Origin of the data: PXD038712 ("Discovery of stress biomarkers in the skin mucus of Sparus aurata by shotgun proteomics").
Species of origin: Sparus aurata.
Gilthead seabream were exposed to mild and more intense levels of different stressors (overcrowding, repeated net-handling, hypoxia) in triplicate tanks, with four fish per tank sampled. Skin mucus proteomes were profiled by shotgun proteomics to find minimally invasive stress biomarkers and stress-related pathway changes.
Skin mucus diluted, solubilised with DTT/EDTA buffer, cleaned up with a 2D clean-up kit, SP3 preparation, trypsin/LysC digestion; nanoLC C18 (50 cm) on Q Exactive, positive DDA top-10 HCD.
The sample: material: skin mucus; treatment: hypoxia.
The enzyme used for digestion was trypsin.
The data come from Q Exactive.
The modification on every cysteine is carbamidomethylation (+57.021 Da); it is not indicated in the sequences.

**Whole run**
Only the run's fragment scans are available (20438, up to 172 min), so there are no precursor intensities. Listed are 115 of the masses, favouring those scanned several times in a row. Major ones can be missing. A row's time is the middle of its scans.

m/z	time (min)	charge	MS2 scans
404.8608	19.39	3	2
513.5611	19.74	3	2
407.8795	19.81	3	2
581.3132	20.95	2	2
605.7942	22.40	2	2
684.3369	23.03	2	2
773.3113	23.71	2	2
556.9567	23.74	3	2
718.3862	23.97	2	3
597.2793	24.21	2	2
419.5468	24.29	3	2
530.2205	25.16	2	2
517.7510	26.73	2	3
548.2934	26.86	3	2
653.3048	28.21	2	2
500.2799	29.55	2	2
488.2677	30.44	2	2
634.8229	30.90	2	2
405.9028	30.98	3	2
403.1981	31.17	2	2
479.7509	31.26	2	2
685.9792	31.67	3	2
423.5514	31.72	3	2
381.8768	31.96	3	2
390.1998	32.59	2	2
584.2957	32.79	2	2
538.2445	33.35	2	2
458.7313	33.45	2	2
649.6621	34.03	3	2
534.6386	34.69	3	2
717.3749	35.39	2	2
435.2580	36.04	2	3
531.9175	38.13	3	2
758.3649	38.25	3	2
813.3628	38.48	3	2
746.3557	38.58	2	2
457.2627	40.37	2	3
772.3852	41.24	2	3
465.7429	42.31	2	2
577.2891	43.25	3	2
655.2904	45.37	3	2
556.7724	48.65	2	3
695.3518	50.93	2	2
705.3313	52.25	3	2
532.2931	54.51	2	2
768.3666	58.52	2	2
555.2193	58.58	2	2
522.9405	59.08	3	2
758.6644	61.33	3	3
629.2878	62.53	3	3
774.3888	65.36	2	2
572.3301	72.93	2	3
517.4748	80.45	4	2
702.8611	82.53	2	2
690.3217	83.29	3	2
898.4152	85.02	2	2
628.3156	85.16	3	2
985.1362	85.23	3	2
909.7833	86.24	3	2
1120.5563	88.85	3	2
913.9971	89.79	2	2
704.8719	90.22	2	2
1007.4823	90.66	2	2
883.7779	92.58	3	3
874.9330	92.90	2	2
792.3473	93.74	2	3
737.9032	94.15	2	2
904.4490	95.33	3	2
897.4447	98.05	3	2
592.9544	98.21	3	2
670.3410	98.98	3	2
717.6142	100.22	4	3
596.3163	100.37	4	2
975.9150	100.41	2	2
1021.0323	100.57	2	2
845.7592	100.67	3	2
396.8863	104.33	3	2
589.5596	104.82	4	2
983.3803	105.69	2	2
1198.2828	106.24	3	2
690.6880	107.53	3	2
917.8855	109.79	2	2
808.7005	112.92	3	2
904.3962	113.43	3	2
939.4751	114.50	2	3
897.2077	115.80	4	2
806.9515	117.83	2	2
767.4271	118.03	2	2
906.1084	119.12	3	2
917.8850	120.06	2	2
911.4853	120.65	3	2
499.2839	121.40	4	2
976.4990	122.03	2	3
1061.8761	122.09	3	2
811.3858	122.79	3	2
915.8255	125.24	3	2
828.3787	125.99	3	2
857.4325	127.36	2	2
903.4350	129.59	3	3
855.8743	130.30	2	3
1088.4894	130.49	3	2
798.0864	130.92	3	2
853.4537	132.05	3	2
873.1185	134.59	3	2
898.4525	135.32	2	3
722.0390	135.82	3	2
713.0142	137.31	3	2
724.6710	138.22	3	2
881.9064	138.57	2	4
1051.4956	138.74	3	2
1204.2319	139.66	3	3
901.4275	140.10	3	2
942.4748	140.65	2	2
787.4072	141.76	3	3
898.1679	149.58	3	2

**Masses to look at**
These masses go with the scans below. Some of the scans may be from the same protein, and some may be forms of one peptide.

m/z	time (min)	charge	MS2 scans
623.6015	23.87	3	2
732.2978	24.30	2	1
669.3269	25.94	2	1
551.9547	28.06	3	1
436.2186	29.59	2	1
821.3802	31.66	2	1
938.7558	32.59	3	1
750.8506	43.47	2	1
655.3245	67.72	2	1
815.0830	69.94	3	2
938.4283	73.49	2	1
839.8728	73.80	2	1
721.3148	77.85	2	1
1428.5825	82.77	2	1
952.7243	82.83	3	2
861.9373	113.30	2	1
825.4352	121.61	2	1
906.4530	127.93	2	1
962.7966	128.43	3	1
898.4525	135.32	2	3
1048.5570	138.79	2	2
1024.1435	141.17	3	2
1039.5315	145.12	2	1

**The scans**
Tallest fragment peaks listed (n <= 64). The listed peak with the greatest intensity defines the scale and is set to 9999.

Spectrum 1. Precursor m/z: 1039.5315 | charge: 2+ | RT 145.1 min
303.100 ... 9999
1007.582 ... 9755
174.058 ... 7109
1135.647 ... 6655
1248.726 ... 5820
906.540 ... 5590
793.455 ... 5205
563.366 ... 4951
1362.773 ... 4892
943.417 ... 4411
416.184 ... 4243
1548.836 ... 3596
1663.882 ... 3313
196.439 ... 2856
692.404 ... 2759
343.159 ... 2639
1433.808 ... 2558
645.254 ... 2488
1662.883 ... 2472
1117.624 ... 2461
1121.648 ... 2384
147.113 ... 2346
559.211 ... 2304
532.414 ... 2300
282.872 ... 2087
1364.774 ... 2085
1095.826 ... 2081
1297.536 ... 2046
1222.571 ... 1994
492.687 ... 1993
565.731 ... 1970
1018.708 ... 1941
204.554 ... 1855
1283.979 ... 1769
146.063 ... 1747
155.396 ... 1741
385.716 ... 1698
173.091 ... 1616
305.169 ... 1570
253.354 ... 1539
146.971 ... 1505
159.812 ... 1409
What each peak is: y(1) at 147.11, y(4) at 563.37, y(5) at 692.40, y(6) at 793.46, y(7) at 906.54, y(8) at 1007.58, y(9) at 1135.65, y(10) at 1248.73, y(11) at 1362.77, y(12) at 1433.81, y(13) at 1548.84, y(14) at 1662.88, b(1) at 174.06, b(2) at 303.10, b(3) at 416.18, b(5) at 645.25, b(8) at 943.42, a(1) at 146.06, int. LND at 343.16, y(14) isotope at 1663.88
Candidate: [Acetyl]-MELNDANLQTLTEFLRK (confident, 99%)
Source protein: Exportin-2 (CSE1L, A0A671U0K0)

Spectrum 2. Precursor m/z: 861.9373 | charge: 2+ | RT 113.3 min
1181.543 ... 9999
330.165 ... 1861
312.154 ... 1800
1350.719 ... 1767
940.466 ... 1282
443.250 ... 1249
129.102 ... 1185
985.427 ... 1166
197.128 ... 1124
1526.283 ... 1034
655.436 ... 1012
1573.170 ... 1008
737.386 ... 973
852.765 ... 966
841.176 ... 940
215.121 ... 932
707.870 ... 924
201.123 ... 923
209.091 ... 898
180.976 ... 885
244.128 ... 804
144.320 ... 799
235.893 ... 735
What each peak is: y(8) at 985.43, y(10) at 1181.54, b(2) at 201.12, b(3) at 330.17, b(4) at 443.25, b(3)-H2O at 312.15, int. VP at 197.13
Candidate: LSELVPVMSSTMCLR (probable, 90%)
Source protein: Pyridoxal-dependent decarboxylase domain-containing protein 1 (PDXDC1, A0A671V460)

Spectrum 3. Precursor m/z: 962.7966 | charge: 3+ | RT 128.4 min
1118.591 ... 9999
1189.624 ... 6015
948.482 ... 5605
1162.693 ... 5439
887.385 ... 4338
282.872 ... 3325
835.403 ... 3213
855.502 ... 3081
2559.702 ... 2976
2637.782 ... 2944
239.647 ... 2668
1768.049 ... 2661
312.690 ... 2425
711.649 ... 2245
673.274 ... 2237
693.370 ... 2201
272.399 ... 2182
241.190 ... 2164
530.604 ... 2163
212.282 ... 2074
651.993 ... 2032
What each peak is: y(7) at 835.40, y(8) at 948.48, y(10) at 1118.59, y(11) at 1189.62, y(13)²⁺ at 693.37, b(8) at 887.39
Candidate: TPATTWNDPTEETGPVAGILDTETLEK (possible, 60%); alternatively other (possible, 40%)
Source protein: Plectin (pleca, A0A671YRC3), if the peptide is right

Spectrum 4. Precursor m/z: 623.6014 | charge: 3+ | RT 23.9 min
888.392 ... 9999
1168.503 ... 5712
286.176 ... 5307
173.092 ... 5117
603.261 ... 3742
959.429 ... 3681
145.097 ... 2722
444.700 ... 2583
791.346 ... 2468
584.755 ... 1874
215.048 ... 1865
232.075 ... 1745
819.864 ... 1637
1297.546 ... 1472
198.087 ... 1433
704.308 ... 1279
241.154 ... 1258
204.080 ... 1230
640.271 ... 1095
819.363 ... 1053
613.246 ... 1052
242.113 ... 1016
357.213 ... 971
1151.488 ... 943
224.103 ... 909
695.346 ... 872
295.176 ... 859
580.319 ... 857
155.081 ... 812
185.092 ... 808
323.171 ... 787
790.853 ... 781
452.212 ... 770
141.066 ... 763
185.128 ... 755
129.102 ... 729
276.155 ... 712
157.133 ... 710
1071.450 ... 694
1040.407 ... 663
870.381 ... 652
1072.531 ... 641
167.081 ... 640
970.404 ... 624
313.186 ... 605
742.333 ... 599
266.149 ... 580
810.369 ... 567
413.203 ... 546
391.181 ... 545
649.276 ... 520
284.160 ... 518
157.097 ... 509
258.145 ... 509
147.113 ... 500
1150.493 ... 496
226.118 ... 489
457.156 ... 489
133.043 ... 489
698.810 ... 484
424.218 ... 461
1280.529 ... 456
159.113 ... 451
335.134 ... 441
What each peak is: y(1) at 147.11, y(3) at 424.22, y(4) at 580.32, y(5) at 695.35, y(6) at 810.37, y(7) at 970.40, y(8) at 1071.45, y(9) at 1168.50, y(9)²⁺ at 584.76, y(10) at 1297.55, y(10)²⁺ at 649.28, y(11)²⁺ at 698.81, y(12)²⁺ at 742.33, y(13)²⁺ at 790.85, y(14)²⁺ at 819.36, b(2) at 232.08, y(1)-H2O at 129.10, y(9)-H2O at 1150.49, y(10)-NH3 at 1280.53, y(10)-H2O²⁺ at 640.27, a(2) at 204.08, int. GPS-H2O at 224.10, int. GPS at 242.11, int. PSV-H2O at 266.15, int. PSV at 284.16, int. PSVE at 413.20, Imm-C(cam) at 133.04, y(14)²⁺ isotope at 819.86
Candidate: ACGPSVEPTCDDRYNK (confident, 99%)
Source protein: Uncharacterized protein (A0A671UBK6)
Apparently also in the isolation window: TAIAPSTPDDEK (2+), giving b(2) at 173.09, y(2) at 276.16, b(3) at 286.18, b(4) at 357.21, y(3) at 391.18, y(5) at 603.26, y(6) at 704.31, y(7) at 791.35, y(8) at 888.39, y(9) at 959.43

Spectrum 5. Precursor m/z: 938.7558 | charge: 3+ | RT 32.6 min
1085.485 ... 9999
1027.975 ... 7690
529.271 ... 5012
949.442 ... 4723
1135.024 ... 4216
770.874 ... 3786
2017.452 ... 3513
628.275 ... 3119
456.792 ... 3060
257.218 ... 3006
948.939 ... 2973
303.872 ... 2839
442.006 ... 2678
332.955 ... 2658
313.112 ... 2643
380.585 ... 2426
What each peak is: y(4) at 529.27, y(13)²⁺ at 770.87, y(17)²⁺ at 948.94, y(19)²⁺ at 1027.98, y(20)²⁺ at 1085.49, y(21)²⁺ at 1135.02, b(4)-H2O at 313.11, y(17)²⁺ isotope at 949.44
Candidate: GTDGSQVDASGPSDAQQNVADREPQER (possible, 60%); alternatively other (possible, 40%)
Source protein: Kinesin family member 13B (KIF13B, A0A671XLT9), if the peptide is right

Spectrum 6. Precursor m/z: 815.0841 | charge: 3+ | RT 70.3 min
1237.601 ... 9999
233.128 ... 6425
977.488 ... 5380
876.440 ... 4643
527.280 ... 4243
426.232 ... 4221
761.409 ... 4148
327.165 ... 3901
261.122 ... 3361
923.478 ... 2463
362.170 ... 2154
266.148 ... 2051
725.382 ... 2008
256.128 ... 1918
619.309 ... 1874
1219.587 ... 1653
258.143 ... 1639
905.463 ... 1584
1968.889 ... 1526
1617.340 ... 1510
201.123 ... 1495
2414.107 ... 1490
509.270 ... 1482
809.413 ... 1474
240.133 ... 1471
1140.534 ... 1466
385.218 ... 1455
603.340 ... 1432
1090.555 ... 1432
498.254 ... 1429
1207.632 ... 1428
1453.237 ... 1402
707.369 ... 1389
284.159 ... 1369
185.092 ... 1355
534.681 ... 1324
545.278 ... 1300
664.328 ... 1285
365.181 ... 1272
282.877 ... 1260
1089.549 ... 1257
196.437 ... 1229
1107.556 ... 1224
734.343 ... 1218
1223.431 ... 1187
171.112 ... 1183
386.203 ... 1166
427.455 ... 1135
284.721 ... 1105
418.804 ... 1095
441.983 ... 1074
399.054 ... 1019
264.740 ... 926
What each peak is: y(5) at 603.34, y(7) at 761.41, y(8) at 876.44, y(9) at 977.49, y(10) at 1140.53, y(11) at 1237.60, y(11)²⁺ at 619.31, b(2) at 185.09, b(3) at 256.13, b(4) at 327.17, b(5) at 426.23, b(6) at 527.28, b(8) at 725.38, b(10) at 923.48, b(12) at 1107.56, y(2)-NH3 at 258.14, y(3)-H2O at 385.22, y(3)-NH3 at 386.20, y(11)-H2O at 1219.59, b(6)-H2O at 509.27, b(8)-H2O at 707.37, b(10)-H2O at 905.46, b(12)-H2O at 1089.55, parent-NH3³⁺ at 809.41, int. AV at 171.11, int. VT at 201.12, int. PY-CO at 233.13, int. PAA at 240.13, int. PY at 261.12, int. PSV-H2O at 266.15, int. PSV at 284.16, int. PYT at 362.17, b(12)-H2O isotope at 1090.56
Candidate: SPAAVTPTPTPSVPYTN[Deamidated]GTTVQQK (confident, 98%)
Source protein: Eukaryotic translation elongation factor 1 delta b (guanine nucleotide exchange protein) (EEF1D, A0A671VS41)

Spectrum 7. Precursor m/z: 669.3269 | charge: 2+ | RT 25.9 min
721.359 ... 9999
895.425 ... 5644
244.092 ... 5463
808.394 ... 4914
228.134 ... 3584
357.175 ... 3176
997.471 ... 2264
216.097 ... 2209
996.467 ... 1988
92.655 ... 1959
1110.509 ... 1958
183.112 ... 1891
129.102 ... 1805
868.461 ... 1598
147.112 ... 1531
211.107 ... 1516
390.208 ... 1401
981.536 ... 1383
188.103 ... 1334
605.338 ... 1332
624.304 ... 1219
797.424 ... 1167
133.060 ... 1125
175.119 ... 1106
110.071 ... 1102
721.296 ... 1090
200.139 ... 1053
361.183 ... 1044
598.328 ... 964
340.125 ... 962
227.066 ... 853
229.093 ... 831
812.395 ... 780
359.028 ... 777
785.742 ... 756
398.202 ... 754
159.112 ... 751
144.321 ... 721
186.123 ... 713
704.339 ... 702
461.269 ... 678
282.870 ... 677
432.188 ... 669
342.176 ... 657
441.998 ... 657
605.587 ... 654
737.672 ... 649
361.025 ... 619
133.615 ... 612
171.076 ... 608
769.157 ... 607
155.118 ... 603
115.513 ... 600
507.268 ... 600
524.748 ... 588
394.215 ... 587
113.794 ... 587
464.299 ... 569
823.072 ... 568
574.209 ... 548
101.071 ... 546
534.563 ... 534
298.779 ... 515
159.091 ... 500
What each peak is: y(1) at 175.12, y(3) at 390.21, y(5) at 624.30, y(6) at 721.36, y(6)²⁺ at 361.18, y(7) at 808.39, y(8) at 895.43, y(9) at 996.47, y(10) at 1110.51, b(2) at 228.13, b(3) at 342.18, y(6)-NH3 at 704.34, b(2)-NH3 at 211.11, a(2) at 200.14, int. NT-CO at 188.10, int. NT at 216.10, int. NN at 229.09, Imm-Q at 101.07, y(9) isotope at 997.47
Candidate: LNNTSSPSFSQR (confident, 99%)
Source protein: Copine-3 (CPNE1, A0A671YCU1)
Apparently also in the isolation window: DQLLAAQHVQSK (2+), giving y(1) at 147.11, b(2) at 244.09, b(3) at 357.18, y(4) at 461.27, y(5) at 598.33, y(7) at 797.42, y(8) at 868.46

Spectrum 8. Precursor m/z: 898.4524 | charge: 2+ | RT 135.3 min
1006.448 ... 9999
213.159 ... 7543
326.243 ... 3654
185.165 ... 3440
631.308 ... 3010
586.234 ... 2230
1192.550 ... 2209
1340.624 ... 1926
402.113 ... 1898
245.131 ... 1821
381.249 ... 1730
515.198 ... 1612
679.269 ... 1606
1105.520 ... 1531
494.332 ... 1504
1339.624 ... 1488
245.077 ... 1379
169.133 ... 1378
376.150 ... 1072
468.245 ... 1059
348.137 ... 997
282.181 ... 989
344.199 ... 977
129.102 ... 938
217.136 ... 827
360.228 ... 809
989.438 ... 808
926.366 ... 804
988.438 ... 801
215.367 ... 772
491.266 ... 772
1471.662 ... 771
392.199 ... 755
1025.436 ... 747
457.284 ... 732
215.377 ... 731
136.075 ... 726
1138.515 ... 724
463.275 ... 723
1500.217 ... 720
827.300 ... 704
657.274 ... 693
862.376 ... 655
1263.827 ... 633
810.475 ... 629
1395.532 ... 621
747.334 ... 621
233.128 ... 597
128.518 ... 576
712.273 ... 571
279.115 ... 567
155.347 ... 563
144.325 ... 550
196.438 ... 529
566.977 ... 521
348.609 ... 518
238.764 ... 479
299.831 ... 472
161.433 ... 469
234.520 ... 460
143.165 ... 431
What each peak is: y(4) at 468.25, y(5) at 631.31, y(8) at 1006.45, y(9) at 1105.52, y(10) at 1192.55, y(11) at 1339.62, b(2) at 213.16, b(3) at 326.24, b(4) at 457.28, y(1)-H2O at 129.10, y(8)-H2O at 988.44, a(2) at 185.17, int. IM-CO at 217.14, int. IM at 245.13, int. MF at 279.12, int. VIM at 344.20, int. PYD at 376.15, int. IMF at 392.20, int. VIMF at 491.27, Imm-Y at 136.08, y(8)-H2O isotope at 989.44, y(11) isotope at 1340.62
Candidate: LVIMFSVPYDYGTYK (confident, 99%)
Source protein: Echotoxin-2-like (LOC115571285, A0A671XIL3)

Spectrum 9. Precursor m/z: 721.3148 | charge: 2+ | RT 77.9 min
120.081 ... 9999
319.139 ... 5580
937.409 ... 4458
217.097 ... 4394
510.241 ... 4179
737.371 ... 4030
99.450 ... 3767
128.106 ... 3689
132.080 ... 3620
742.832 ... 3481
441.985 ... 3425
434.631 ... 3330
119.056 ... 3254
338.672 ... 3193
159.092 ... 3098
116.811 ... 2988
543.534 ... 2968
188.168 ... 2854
What each peak is: y(4) at 510.24, y(8) at 937.41, b(3) at 319.14, Imm-F at 120.08, Imm-W at 159.09
Candidate: FNGWTNPDMMTK (probable, 90%)
Source protein: Serpin B6 (LOC115569722, A0A671Z2S3)

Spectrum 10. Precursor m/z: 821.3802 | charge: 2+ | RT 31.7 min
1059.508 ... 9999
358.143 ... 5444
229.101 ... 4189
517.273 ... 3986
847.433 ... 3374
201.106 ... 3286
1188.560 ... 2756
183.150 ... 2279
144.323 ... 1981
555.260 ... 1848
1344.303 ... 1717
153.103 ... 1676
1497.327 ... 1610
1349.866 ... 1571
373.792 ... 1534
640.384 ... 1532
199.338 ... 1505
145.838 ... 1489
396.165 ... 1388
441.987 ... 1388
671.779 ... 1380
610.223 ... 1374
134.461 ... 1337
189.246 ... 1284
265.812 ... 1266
What each peak is: y(5) at 517.27, y(8) at 847.43, y(10) at 1059.51, y(11) at 1188.56, int. PME at 358.14
Candidate: GPAPMEPDTTQPGTSR (probable, 90%)
Source protein: MORC family CW-type zinc finger 2 (MORC2, A0A671YGZ6)

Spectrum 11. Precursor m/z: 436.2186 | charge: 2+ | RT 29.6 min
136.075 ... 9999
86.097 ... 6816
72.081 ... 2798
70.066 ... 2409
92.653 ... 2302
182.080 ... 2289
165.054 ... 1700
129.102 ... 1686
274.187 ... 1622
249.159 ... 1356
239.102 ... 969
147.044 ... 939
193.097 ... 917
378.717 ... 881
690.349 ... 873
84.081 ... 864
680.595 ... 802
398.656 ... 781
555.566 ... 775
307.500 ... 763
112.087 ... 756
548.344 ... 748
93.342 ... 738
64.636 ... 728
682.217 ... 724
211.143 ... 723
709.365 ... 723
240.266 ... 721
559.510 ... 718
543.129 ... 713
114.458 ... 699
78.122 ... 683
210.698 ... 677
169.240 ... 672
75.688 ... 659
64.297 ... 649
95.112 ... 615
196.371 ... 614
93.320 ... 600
What each peak is: none
Candidate: no reliable match

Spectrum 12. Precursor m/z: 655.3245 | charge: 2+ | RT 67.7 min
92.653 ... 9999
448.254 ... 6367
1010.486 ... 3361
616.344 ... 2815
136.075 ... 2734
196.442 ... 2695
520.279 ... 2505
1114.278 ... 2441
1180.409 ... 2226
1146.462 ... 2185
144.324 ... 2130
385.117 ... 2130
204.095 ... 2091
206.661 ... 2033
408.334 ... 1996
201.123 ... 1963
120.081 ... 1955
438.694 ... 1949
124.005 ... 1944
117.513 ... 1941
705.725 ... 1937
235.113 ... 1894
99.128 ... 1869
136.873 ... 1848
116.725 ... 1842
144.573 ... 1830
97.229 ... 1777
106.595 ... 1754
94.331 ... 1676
What each peak is: y(4) at 448.25, y(6) at 616.34, y(10) at 1010.49, Imm-F at 120.08, Imm-Y at 136.08
Candidate: ADLSYGSPAPFGK (probable, 90%)
Source protein: Trifunctional purine biosynthetic protein adenosine-3 (GART, A0A671XRT1)

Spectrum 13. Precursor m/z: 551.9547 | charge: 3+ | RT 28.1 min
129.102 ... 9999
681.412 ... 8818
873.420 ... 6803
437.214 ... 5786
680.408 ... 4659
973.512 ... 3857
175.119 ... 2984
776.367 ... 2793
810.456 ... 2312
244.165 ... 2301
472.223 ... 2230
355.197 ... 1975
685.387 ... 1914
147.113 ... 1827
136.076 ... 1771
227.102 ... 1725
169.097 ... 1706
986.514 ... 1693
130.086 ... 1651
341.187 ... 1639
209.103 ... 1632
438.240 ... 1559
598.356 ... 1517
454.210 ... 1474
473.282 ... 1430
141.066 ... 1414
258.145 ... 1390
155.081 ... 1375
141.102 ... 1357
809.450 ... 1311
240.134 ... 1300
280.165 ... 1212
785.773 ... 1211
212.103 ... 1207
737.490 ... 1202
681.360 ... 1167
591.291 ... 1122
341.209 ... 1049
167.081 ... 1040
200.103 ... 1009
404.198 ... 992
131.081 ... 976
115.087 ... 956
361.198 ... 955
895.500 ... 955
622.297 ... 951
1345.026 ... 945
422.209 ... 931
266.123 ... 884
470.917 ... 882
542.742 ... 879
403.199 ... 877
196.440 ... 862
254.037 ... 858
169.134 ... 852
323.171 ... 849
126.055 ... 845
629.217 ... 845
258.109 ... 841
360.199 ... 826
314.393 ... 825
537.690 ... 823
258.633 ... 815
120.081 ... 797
What each peak is: none
Candidate: not identified

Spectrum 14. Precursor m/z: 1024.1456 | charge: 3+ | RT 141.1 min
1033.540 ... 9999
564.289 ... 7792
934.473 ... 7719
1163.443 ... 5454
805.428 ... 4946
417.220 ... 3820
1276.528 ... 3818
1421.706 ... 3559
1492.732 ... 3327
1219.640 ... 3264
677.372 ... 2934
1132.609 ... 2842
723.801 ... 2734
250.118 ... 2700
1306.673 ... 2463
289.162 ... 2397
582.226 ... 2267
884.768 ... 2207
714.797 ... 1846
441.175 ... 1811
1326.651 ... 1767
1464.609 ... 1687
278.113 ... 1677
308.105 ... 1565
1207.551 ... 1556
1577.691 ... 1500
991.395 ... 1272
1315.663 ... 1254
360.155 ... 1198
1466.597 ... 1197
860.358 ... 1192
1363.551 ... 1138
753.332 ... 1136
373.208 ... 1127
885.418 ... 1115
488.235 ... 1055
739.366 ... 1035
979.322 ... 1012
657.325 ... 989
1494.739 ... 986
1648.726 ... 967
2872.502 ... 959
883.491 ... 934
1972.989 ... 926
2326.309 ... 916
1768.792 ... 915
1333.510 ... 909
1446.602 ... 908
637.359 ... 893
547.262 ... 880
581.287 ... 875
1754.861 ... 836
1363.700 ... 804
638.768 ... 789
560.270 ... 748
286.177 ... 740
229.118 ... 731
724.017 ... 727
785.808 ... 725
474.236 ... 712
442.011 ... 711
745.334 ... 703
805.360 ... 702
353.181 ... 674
What each peak is: y(2) at 289.16, y(3) at 417.22, y(4) at 564.29, y(5) at 677.37, b(6) at 745.33, b(7) at 860.36, b(8) at 991.40, b(10) at 1163.44, b(10)²⁺ at 582.23, b(11) at 1276.53, b(11)²⁺ at 638.77, b(12) at 1363.55, b(13) at 1464.61, b(14) at 1577.69, b(15) at 1648.73, y(4)-NH3 at 547.26, b(13)-H2O at 1446.60, b(13)-H2O²⁺ at 723.80, int. TLA at 286.18, int. STLA at 373.21
Candidate: IACDERDMGDISTLADSSVVEELFQNR (confident, 99%)
Source protein: Propionate--CoA ligase (ACSS2, A0A671Z0X7)

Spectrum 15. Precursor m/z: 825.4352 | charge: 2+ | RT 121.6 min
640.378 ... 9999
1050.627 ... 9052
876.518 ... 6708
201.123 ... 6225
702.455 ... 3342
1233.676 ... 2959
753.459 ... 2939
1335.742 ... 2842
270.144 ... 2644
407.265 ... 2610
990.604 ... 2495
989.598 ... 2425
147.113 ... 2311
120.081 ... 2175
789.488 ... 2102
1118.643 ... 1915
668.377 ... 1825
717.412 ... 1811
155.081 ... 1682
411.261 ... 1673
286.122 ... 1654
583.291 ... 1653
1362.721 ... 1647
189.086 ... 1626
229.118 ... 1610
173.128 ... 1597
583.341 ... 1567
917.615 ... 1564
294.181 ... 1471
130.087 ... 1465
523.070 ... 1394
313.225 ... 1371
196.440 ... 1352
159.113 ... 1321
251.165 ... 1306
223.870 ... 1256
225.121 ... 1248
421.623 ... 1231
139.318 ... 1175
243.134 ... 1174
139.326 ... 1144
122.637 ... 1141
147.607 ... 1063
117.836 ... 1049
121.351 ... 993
What each peak is: y(1) at 147.11, y(2) at 294.18, y(3) at 407.27, y(6) at 702.46, y(7) at 789.49, y(8) at 876.52, y(9) at 989.60, y(10) at 1118.64, y(11) at 1233.68, y(12) at 1362.72, b(2) at 189.09, y(1)-NH3 at 130.09, b(3)-H2O at 270.14, Imm-F at 120.08, y(9) isotope at 990.60
Candidate: TSVEDELSSPVVLFK (confident, 99%)
Source protein: Pyridoxal-dependent decarboxylase domain-containing protein 1 (PDXDC1, A0A671V460)
Apparently also in the isolation window: TVIPGMPTVIPPGLTR (2+), giving b(2) at 201.12, b(4) at 411.26, y(6) at 640.38, y(7) at 753.46, y(10) at 1050.63, y(13) at 1335.74

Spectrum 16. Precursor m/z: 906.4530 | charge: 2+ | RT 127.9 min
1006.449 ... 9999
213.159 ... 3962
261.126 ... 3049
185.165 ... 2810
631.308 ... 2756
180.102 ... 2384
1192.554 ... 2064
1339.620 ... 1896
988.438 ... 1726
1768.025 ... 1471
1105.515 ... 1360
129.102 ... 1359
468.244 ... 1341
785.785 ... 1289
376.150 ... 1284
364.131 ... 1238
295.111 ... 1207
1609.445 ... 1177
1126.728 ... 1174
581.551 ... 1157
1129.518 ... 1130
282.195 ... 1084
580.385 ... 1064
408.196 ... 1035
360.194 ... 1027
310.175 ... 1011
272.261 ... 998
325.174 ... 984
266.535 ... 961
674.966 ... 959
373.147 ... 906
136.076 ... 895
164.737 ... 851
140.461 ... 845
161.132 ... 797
Compared with scan 8, the neutral mass is about 16.00 Da heavier. Recurring here: that scan's b(2), y(4), y(5), y(8), y(9), y(10) and y(11).
What each peak is: y(2) at 310.18, y(4) at 468.24, y(5) at 631.31, y(8) at 1006.45, y(9) at 1105.52, y(10) at 1192.55, y(11) at 1339.62, b(2) at 213.16, y(1)-H2O at 129.10, y(8)-H2O at 988.44, a(2) at 185.17, int. IM[Oxidation] at 261.13, int. M[Oxidation]F at 295.11, int. VIM[Oxidation] at 360.19, int. PYD at 376.15, int. IM[Oxidation]F at 408.20, Imm-Y at 136.08
Candidate: LVIM[Oxidation]FSVPYDYGTYK (confident, 99%)
Source protein: Echotoxin-2-like (LOC115571285, A0A671XIL3)

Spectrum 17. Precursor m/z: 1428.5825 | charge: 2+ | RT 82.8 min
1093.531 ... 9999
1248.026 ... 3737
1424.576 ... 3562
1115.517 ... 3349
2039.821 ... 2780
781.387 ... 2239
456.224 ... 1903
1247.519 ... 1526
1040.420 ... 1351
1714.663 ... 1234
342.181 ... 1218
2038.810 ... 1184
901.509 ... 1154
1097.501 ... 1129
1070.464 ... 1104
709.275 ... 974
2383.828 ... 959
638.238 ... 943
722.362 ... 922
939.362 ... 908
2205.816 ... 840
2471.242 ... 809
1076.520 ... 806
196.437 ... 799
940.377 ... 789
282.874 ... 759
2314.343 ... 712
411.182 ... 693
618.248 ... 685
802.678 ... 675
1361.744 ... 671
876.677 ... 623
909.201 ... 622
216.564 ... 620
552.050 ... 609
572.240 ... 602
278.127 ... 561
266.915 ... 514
What each peak is: y(5) at 638.24, y(6) at 709.28, y(8) at 939.36, y(9) at 1040.42, y(13) at 1424.58, y(18) at 2038.81, y(22)²⁺ at 1247.52, y(22)²⁺ isotope at 1248.03, y(18) isotope at 2039.82
Candidate: TTCPPFNPLDCEPGTETTEANGCCK (probable, 90%)
Source protein: Uncharacterized protein (A0A671UBK6)

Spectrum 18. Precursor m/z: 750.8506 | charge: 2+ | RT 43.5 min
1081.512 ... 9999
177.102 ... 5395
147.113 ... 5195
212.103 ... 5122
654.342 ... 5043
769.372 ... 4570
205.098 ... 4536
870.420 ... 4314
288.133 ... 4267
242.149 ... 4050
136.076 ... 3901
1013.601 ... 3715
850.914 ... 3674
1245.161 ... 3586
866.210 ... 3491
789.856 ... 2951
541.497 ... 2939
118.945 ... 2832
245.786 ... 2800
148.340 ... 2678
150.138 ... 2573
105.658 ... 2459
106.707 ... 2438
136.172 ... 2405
What each peak is: y(1) at 147.11, y(6) at 654.34, y(7) at 769.37, y(8) at 870.42, y(10) at 1081.51, b(2) at 205.10, b(3)-H2O at 288.13, a(2) at 177.10, int. NP at 212.10, Imm-Y at 136.08
Candidate: GFTNPNTN[Deamidated]GSVTYK (probable, 90%)
Source protein: Plectin (pleca, A0A671YRC3)

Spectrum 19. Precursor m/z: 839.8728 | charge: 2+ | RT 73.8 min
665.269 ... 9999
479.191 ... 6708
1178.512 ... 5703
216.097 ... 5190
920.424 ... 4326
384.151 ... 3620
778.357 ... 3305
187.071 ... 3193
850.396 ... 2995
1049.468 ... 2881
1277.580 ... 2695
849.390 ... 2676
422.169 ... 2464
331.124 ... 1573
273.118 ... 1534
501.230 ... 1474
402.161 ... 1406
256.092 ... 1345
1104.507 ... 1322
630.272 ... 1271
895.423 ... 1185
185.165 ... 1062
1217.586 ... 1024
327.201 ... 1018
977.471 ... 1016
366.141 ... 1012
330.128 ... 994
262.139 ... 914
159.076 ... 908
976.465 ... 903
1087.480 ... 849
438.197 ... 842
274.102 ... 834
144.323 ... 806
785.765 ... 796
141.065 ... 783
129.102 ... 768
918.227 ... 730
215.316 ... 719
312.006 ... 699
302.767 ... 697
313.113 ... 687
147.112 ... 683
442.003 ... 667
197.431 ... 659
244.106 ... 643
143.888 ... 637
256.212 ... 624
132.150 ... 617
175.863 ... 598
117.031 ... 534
What each peak is: y(1) at 147.11, y(2) at 262.14, y(3) at 422.17, y(4) at 479.19, y(5) at 665.27, y(6) at 778.36, y(7) at 849.39, y(8) at 920.42, y(9) at 1049.47, y(10) at 1178.51, y(11) at 1277.58, b(2) at 187.07, b(3) at 274.10, b(4) at 402.16, b(5) at 501.23, b(6) at 630.27, y(1)-H2O at 129.10, b(3)-H2O at 256.09, b(4)-H2O at 384.15, a(2) at 159.08, int. SQ at 216.10, int. WG at 244.11, int. DSQ-H2O at 313.11, int. EEA at 330.13, int. DSQ at 331.12
Candidate: ADSQVEEAAIWGCDK (confident, 99%)
Source protein: Profilin (LOC115578193, A0A671WUP5)

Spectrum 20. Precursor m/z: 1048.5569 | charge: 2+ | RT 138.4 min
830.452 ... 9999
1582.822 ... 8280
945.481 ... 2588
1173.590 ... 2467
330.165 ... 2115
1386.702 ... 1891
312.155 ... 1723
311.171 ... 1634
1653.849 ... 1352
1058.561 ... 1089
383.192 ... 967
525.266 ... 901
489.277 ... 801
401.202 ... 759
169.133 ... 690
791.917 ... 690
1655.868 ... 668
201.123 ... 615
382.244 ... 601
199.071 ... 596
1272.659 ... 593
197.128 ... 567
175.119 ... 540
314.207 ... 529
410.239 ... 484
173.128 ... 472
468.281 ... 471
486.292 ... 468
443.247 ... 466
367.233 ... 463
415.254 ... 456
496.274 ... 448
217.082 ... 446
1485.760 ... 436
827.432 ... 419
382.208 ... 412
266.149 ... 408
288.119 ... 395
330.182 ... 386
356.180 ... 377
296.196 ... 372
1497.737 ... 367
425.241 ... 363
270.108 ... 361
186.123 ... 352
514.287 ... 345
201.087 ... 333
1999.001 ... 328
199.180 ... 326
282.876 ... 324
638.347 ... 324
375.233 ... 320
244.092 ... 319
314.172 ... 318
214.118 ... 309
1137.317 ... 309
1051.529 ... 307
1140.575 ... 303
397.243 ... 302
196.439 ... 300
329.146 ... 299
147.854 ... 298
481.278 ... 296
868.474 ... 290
What each peak is: y(1) at 175.12, y(3) at 375.23, y(14) at 1582.82, y(14)²⁺ at 791.92, y(15) at 1653.85, y(15)²⁺ at 827.43, b(3) at 330.17, b(4) at 443.25, b(5) at 514.29, b(3)-H2O at 312.16, b(4)-H2O at 425.24, b(5)-H2O at 496.27, a(4) at 415.25, a(5) at 486.29, int. ISL-H2O at 296.20, int. ISL at 314.21
Candidate: EISLARVFESGQAYVALSR (possible, 50%); alternatively other (possible, 50%)
Source protein: ATP-dependent DNA helicase PIF1 (PIF1, A0A671XTU3), if the peptide is right

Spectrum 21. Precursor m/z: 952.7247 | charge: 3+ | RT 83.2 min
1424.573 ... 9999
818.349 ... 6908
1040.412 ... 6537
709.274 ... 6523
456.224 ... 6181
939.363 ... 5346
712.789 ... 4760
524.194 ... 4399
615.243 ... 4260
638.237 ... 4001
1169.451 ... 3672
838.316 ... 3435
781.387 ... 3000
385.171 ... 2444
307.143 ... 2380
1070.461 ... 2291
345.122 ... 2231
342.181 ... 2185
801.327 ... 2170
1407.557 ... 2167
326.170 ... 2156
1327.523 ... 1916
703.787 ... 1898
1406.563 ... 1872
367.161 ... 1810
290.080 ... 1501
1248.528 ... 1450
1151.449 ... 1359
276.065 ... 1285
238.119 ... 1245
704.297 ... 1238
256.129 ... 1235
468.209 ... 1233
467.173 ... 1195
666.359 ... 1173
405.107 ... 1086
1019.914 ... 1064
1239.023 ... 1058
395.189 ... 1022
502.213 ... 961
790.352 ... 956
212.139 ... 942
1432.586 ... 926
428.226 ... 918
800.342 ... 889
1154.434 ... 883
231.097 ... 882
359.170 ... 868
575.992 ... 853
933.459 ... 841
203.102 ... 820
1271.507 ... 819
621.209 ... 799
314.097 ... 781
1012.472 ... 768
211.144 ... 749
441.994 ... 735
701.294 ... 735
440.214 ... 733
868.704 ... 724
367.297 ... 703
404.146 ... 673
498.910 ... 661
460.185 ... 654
Same neutral mass as scan 17, at another charge and at about the same time. The peaks in common include scan 17's y(5), y(6), y(8), y(9) and y(13).
What each peak is: y(2) at 307.14, y(3) at 467.17, y(4) at 524.19, y(5) at 638.24, y(6) at 709.27, y(7) at 838.32, y(8) at 939.36, y(9) at 1040.41, y(10) at 1169.45, y(12) at 1327.52, y(13) at 1424.57, y(13)²⁺ at 712.79, y(18)²⁺ at 1019.91, b(2) at 203.10, b(4) at 460.19, b(7) at 818.35, b(12) at 1432.59, y(5)-NH3 at 621.21, y(10)-H2O at 1151.45, y(13)-H2O at 1406.56, y(13)-NH3 at 1407.56, y(13)-H2O²⁺ at 703.79, b(3)-H2O at 345.12, b(7)-H2O at 800.34, b(7)-NH3 at 801.33, a(7) at 790.35, int. PL at 211.14, int. TE at 231.10, int. PGT-H2O at 238.12, int. PGT at 256.13, int. DC at 276.07, int. CE at 290.08, int. PLD at 326.17, int. PPF at 342.18, int. PFN at 359.17, int. EPGT at 385.17, int. DCE at 405.11, int. NPLD at 440.21, int. PPFN at 456.22, int. CPPF at 502.21, int. PLDCE at 615.24, int. PPFNPL at 666.36
Candidate: TTCPPFNPLDCEPGTETTEANGCCK (confident, 99%)
Source protein: Uncharacterized protein (A0A671UBK6)

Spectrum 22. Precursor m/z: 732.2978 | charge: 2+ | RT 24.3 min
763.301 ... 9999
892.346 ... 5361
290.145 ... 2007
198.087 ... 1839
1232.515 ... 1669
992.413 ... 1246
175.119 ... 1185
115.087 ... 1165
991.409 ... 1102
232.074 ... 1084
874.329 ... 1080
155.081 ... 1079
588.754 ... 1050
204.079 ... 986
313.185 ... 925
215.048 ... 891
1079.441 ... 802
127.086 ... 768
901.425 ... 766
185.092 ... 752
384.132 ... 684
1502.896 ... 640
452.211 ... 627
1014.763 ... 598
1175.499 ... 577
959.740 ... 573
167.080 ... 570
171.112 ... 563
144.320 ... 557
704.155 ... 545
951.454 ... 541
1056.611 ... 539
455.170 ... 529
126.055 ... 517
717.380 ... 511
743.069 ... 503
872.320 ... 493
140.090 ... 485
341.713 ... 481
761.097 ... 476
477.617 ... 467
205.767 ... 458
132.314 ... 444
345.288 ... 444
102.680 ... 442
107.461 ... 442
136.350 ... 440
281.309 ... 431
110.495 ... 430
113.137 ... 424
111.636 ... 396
Against scan 4, the neutral mass is about 405.20 Da lighter. Shared peaks include that scan's b(2). Shifted by that mass: scan 4's y(4) to 175.12 (y(1) here), y(5) to 290.15 (y(2) here), y(9) to 763.30 (y(6) here), y(10) to 892.35 (y(7) here).
What each peak is: y(1) at 175.12, y(2) at 290.15, y(6) at 763.30, y(7) at 892.35, y(8) at 991.41, y(10) at 1175.50, y(11) at 1232.52, b(2) at 232.07, y(7)-H2O at 874.33, b(5)-H2O at 455.17, a(2) at 204.08, int. GP-CO at 127.09, int. GP at 155.08, int. PS-H2O at 167.08, int. PS at 185.09, y(8) isotope at 992.41
Candidate: ACGPSVEPTCDDR (confident, 99%)
Source protein: Uncharacterized protein (A0A671UBK6)

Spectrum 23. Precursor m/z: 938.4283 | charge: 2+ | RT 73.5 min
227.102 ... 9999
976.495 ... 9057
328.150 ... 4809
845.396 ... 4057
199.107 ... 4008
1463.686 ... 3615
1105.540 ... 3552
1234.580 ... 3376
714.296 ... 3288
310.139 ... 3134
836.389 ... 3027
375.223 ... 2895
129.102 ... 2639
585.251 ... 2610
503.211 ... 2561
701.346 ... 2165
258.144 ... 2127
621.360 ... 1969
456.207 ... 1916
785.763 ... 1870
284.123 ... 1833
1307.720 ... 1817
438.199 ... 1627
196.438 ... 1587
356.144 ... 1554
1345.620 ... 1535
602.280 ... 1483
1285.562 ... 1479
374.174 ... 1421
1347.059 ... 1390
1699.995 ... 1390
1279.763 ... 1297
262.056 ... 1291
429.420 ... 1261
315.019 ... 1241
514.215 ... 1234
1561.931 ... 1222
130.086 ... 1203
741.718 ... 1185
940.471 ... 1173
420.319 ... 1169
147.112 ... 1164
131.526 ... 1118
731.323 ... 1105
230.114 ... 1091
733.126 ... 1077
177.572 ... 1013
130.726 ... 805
What each peak is: y(1) at 147.11, y(3) at 375.22, y(5) at 621.36, y(8) at 976.50, y(9) at 1105.54, y(10) at 1234.58, y(12) at 1463.69, y(14)²⁺ at 845.40, b(3) at 284.12, b(5) at 514.22, y(1)-H2O at 129.10, y(1)-NH3 at 130.09, y(2)-H2O at 258.14, y(11)-NH3 at 1345.62, y(14)-H2O²⁺ at 836.39, int. PET-H2O at 310.14, int. PET at 328.15, int. EEP at 356.14, int. PETQ at 456.21, int. PEEF at 503.21, int. PETQE at 585.25, int. PEEFV at 602.28, int. PEEFVV at 701.35, int. PETQEE at 714.30
Candidate: DAPETQEEPEEFVVEK (confident, 99%)
Source protein: Chromobox homolog 3a (HP1 gamma homolog, Drosophila) (CBX3, A0A671XZE5)

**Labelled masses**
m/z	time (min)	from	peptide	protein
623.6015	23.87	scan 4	ACGPSVEPTCDDRYNK	Uncharacterized protein (A0A671UBK6)
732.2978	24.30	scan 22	ACGPSVEPTCDDR	Uncharacterized protein (A0A671UBK6)
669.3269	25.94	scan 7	LNNTSSPSFSQR	CPNE1
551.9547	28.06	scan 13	not assigned	-
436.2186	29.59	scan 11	not assigned	-
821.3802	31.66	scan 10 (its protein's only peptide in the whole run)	GPAPMEPDTTQPGTSR	MORC2 (rests on one peptide)
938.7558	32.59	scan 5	GTDGSQVDASGPSDAQQNVADREPQER (uncertain)	KIF13B, if the peptide is right
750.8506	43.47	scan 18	GFTNPNTN[Deamidated]GSVTYK	pleca
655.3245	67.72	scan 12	ADLSYGSPAPFGK	GART
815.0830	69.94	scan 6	SPAAVTPTPTPSVPYTN[Deamidated]GTTVQQK	EEF1D
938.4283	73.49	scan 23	DAPETQEEPEEFVVEK	CBX3
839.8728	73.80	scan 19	ADSQVEEAAIWGCDK	Profilin (A0A671WUP5)
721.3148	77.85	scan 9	FNGWTNPDMMTK	Serpin B6 (A0A671Z2S3)
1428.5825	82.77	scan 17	TTCPPFNPLDCEPGTETTEANGCCK	Uncharacterized protein (A0A671UBK6)
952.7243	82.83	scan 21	TTCPPFNPLDCEPGTETTEANGCCK	Uncharacterized protein (A0A671UBK6)
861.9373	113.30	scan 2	LSELVPVMSSTMCLR	PDXDC1
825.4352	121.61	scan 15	TSVEDELSSPVVLFK	PDXDC1
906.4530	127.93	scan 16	LVIM[Oxidation]FSVPYDYGTYK	Echotoxin-2-like (A0A671XIL3)
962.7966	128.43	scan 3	TPATTWNDPTEETGPVAGILDTETLEK (uncertain)	pleca, if the peptide is right
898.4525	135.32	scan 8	LVIMFSVPYDYGTYK	Echotoxin-2-like (A0A671XIL3)
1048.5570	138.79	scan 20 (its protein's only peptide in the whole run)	EISLARVFESGQAYVALSR (uncertain)	PIF1, if the peptide is right (rests on one peptide)
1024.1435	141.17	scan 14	IACDERDMGDISTLADSSVVEELFQNR	ACSS2
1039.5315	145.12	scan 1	[Acetyl]-MELNDANLQTLTEFLRK	CSE1L

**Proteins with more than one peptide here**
- Scans 2 and 15: 2 peptides of Pyridoxal-dependent decarboxylase domain-containing protein 1 (PDXDC1, A0A671V460). These scans cover residues 375-389 and 471-485 of its 785 residues.
- Scans 4, 17, 21 and 22: 3 peptides of Uncharacterized protein (A0A671UBK6). These scans cover residues 422-437 and 910-934 of its 1041 residues.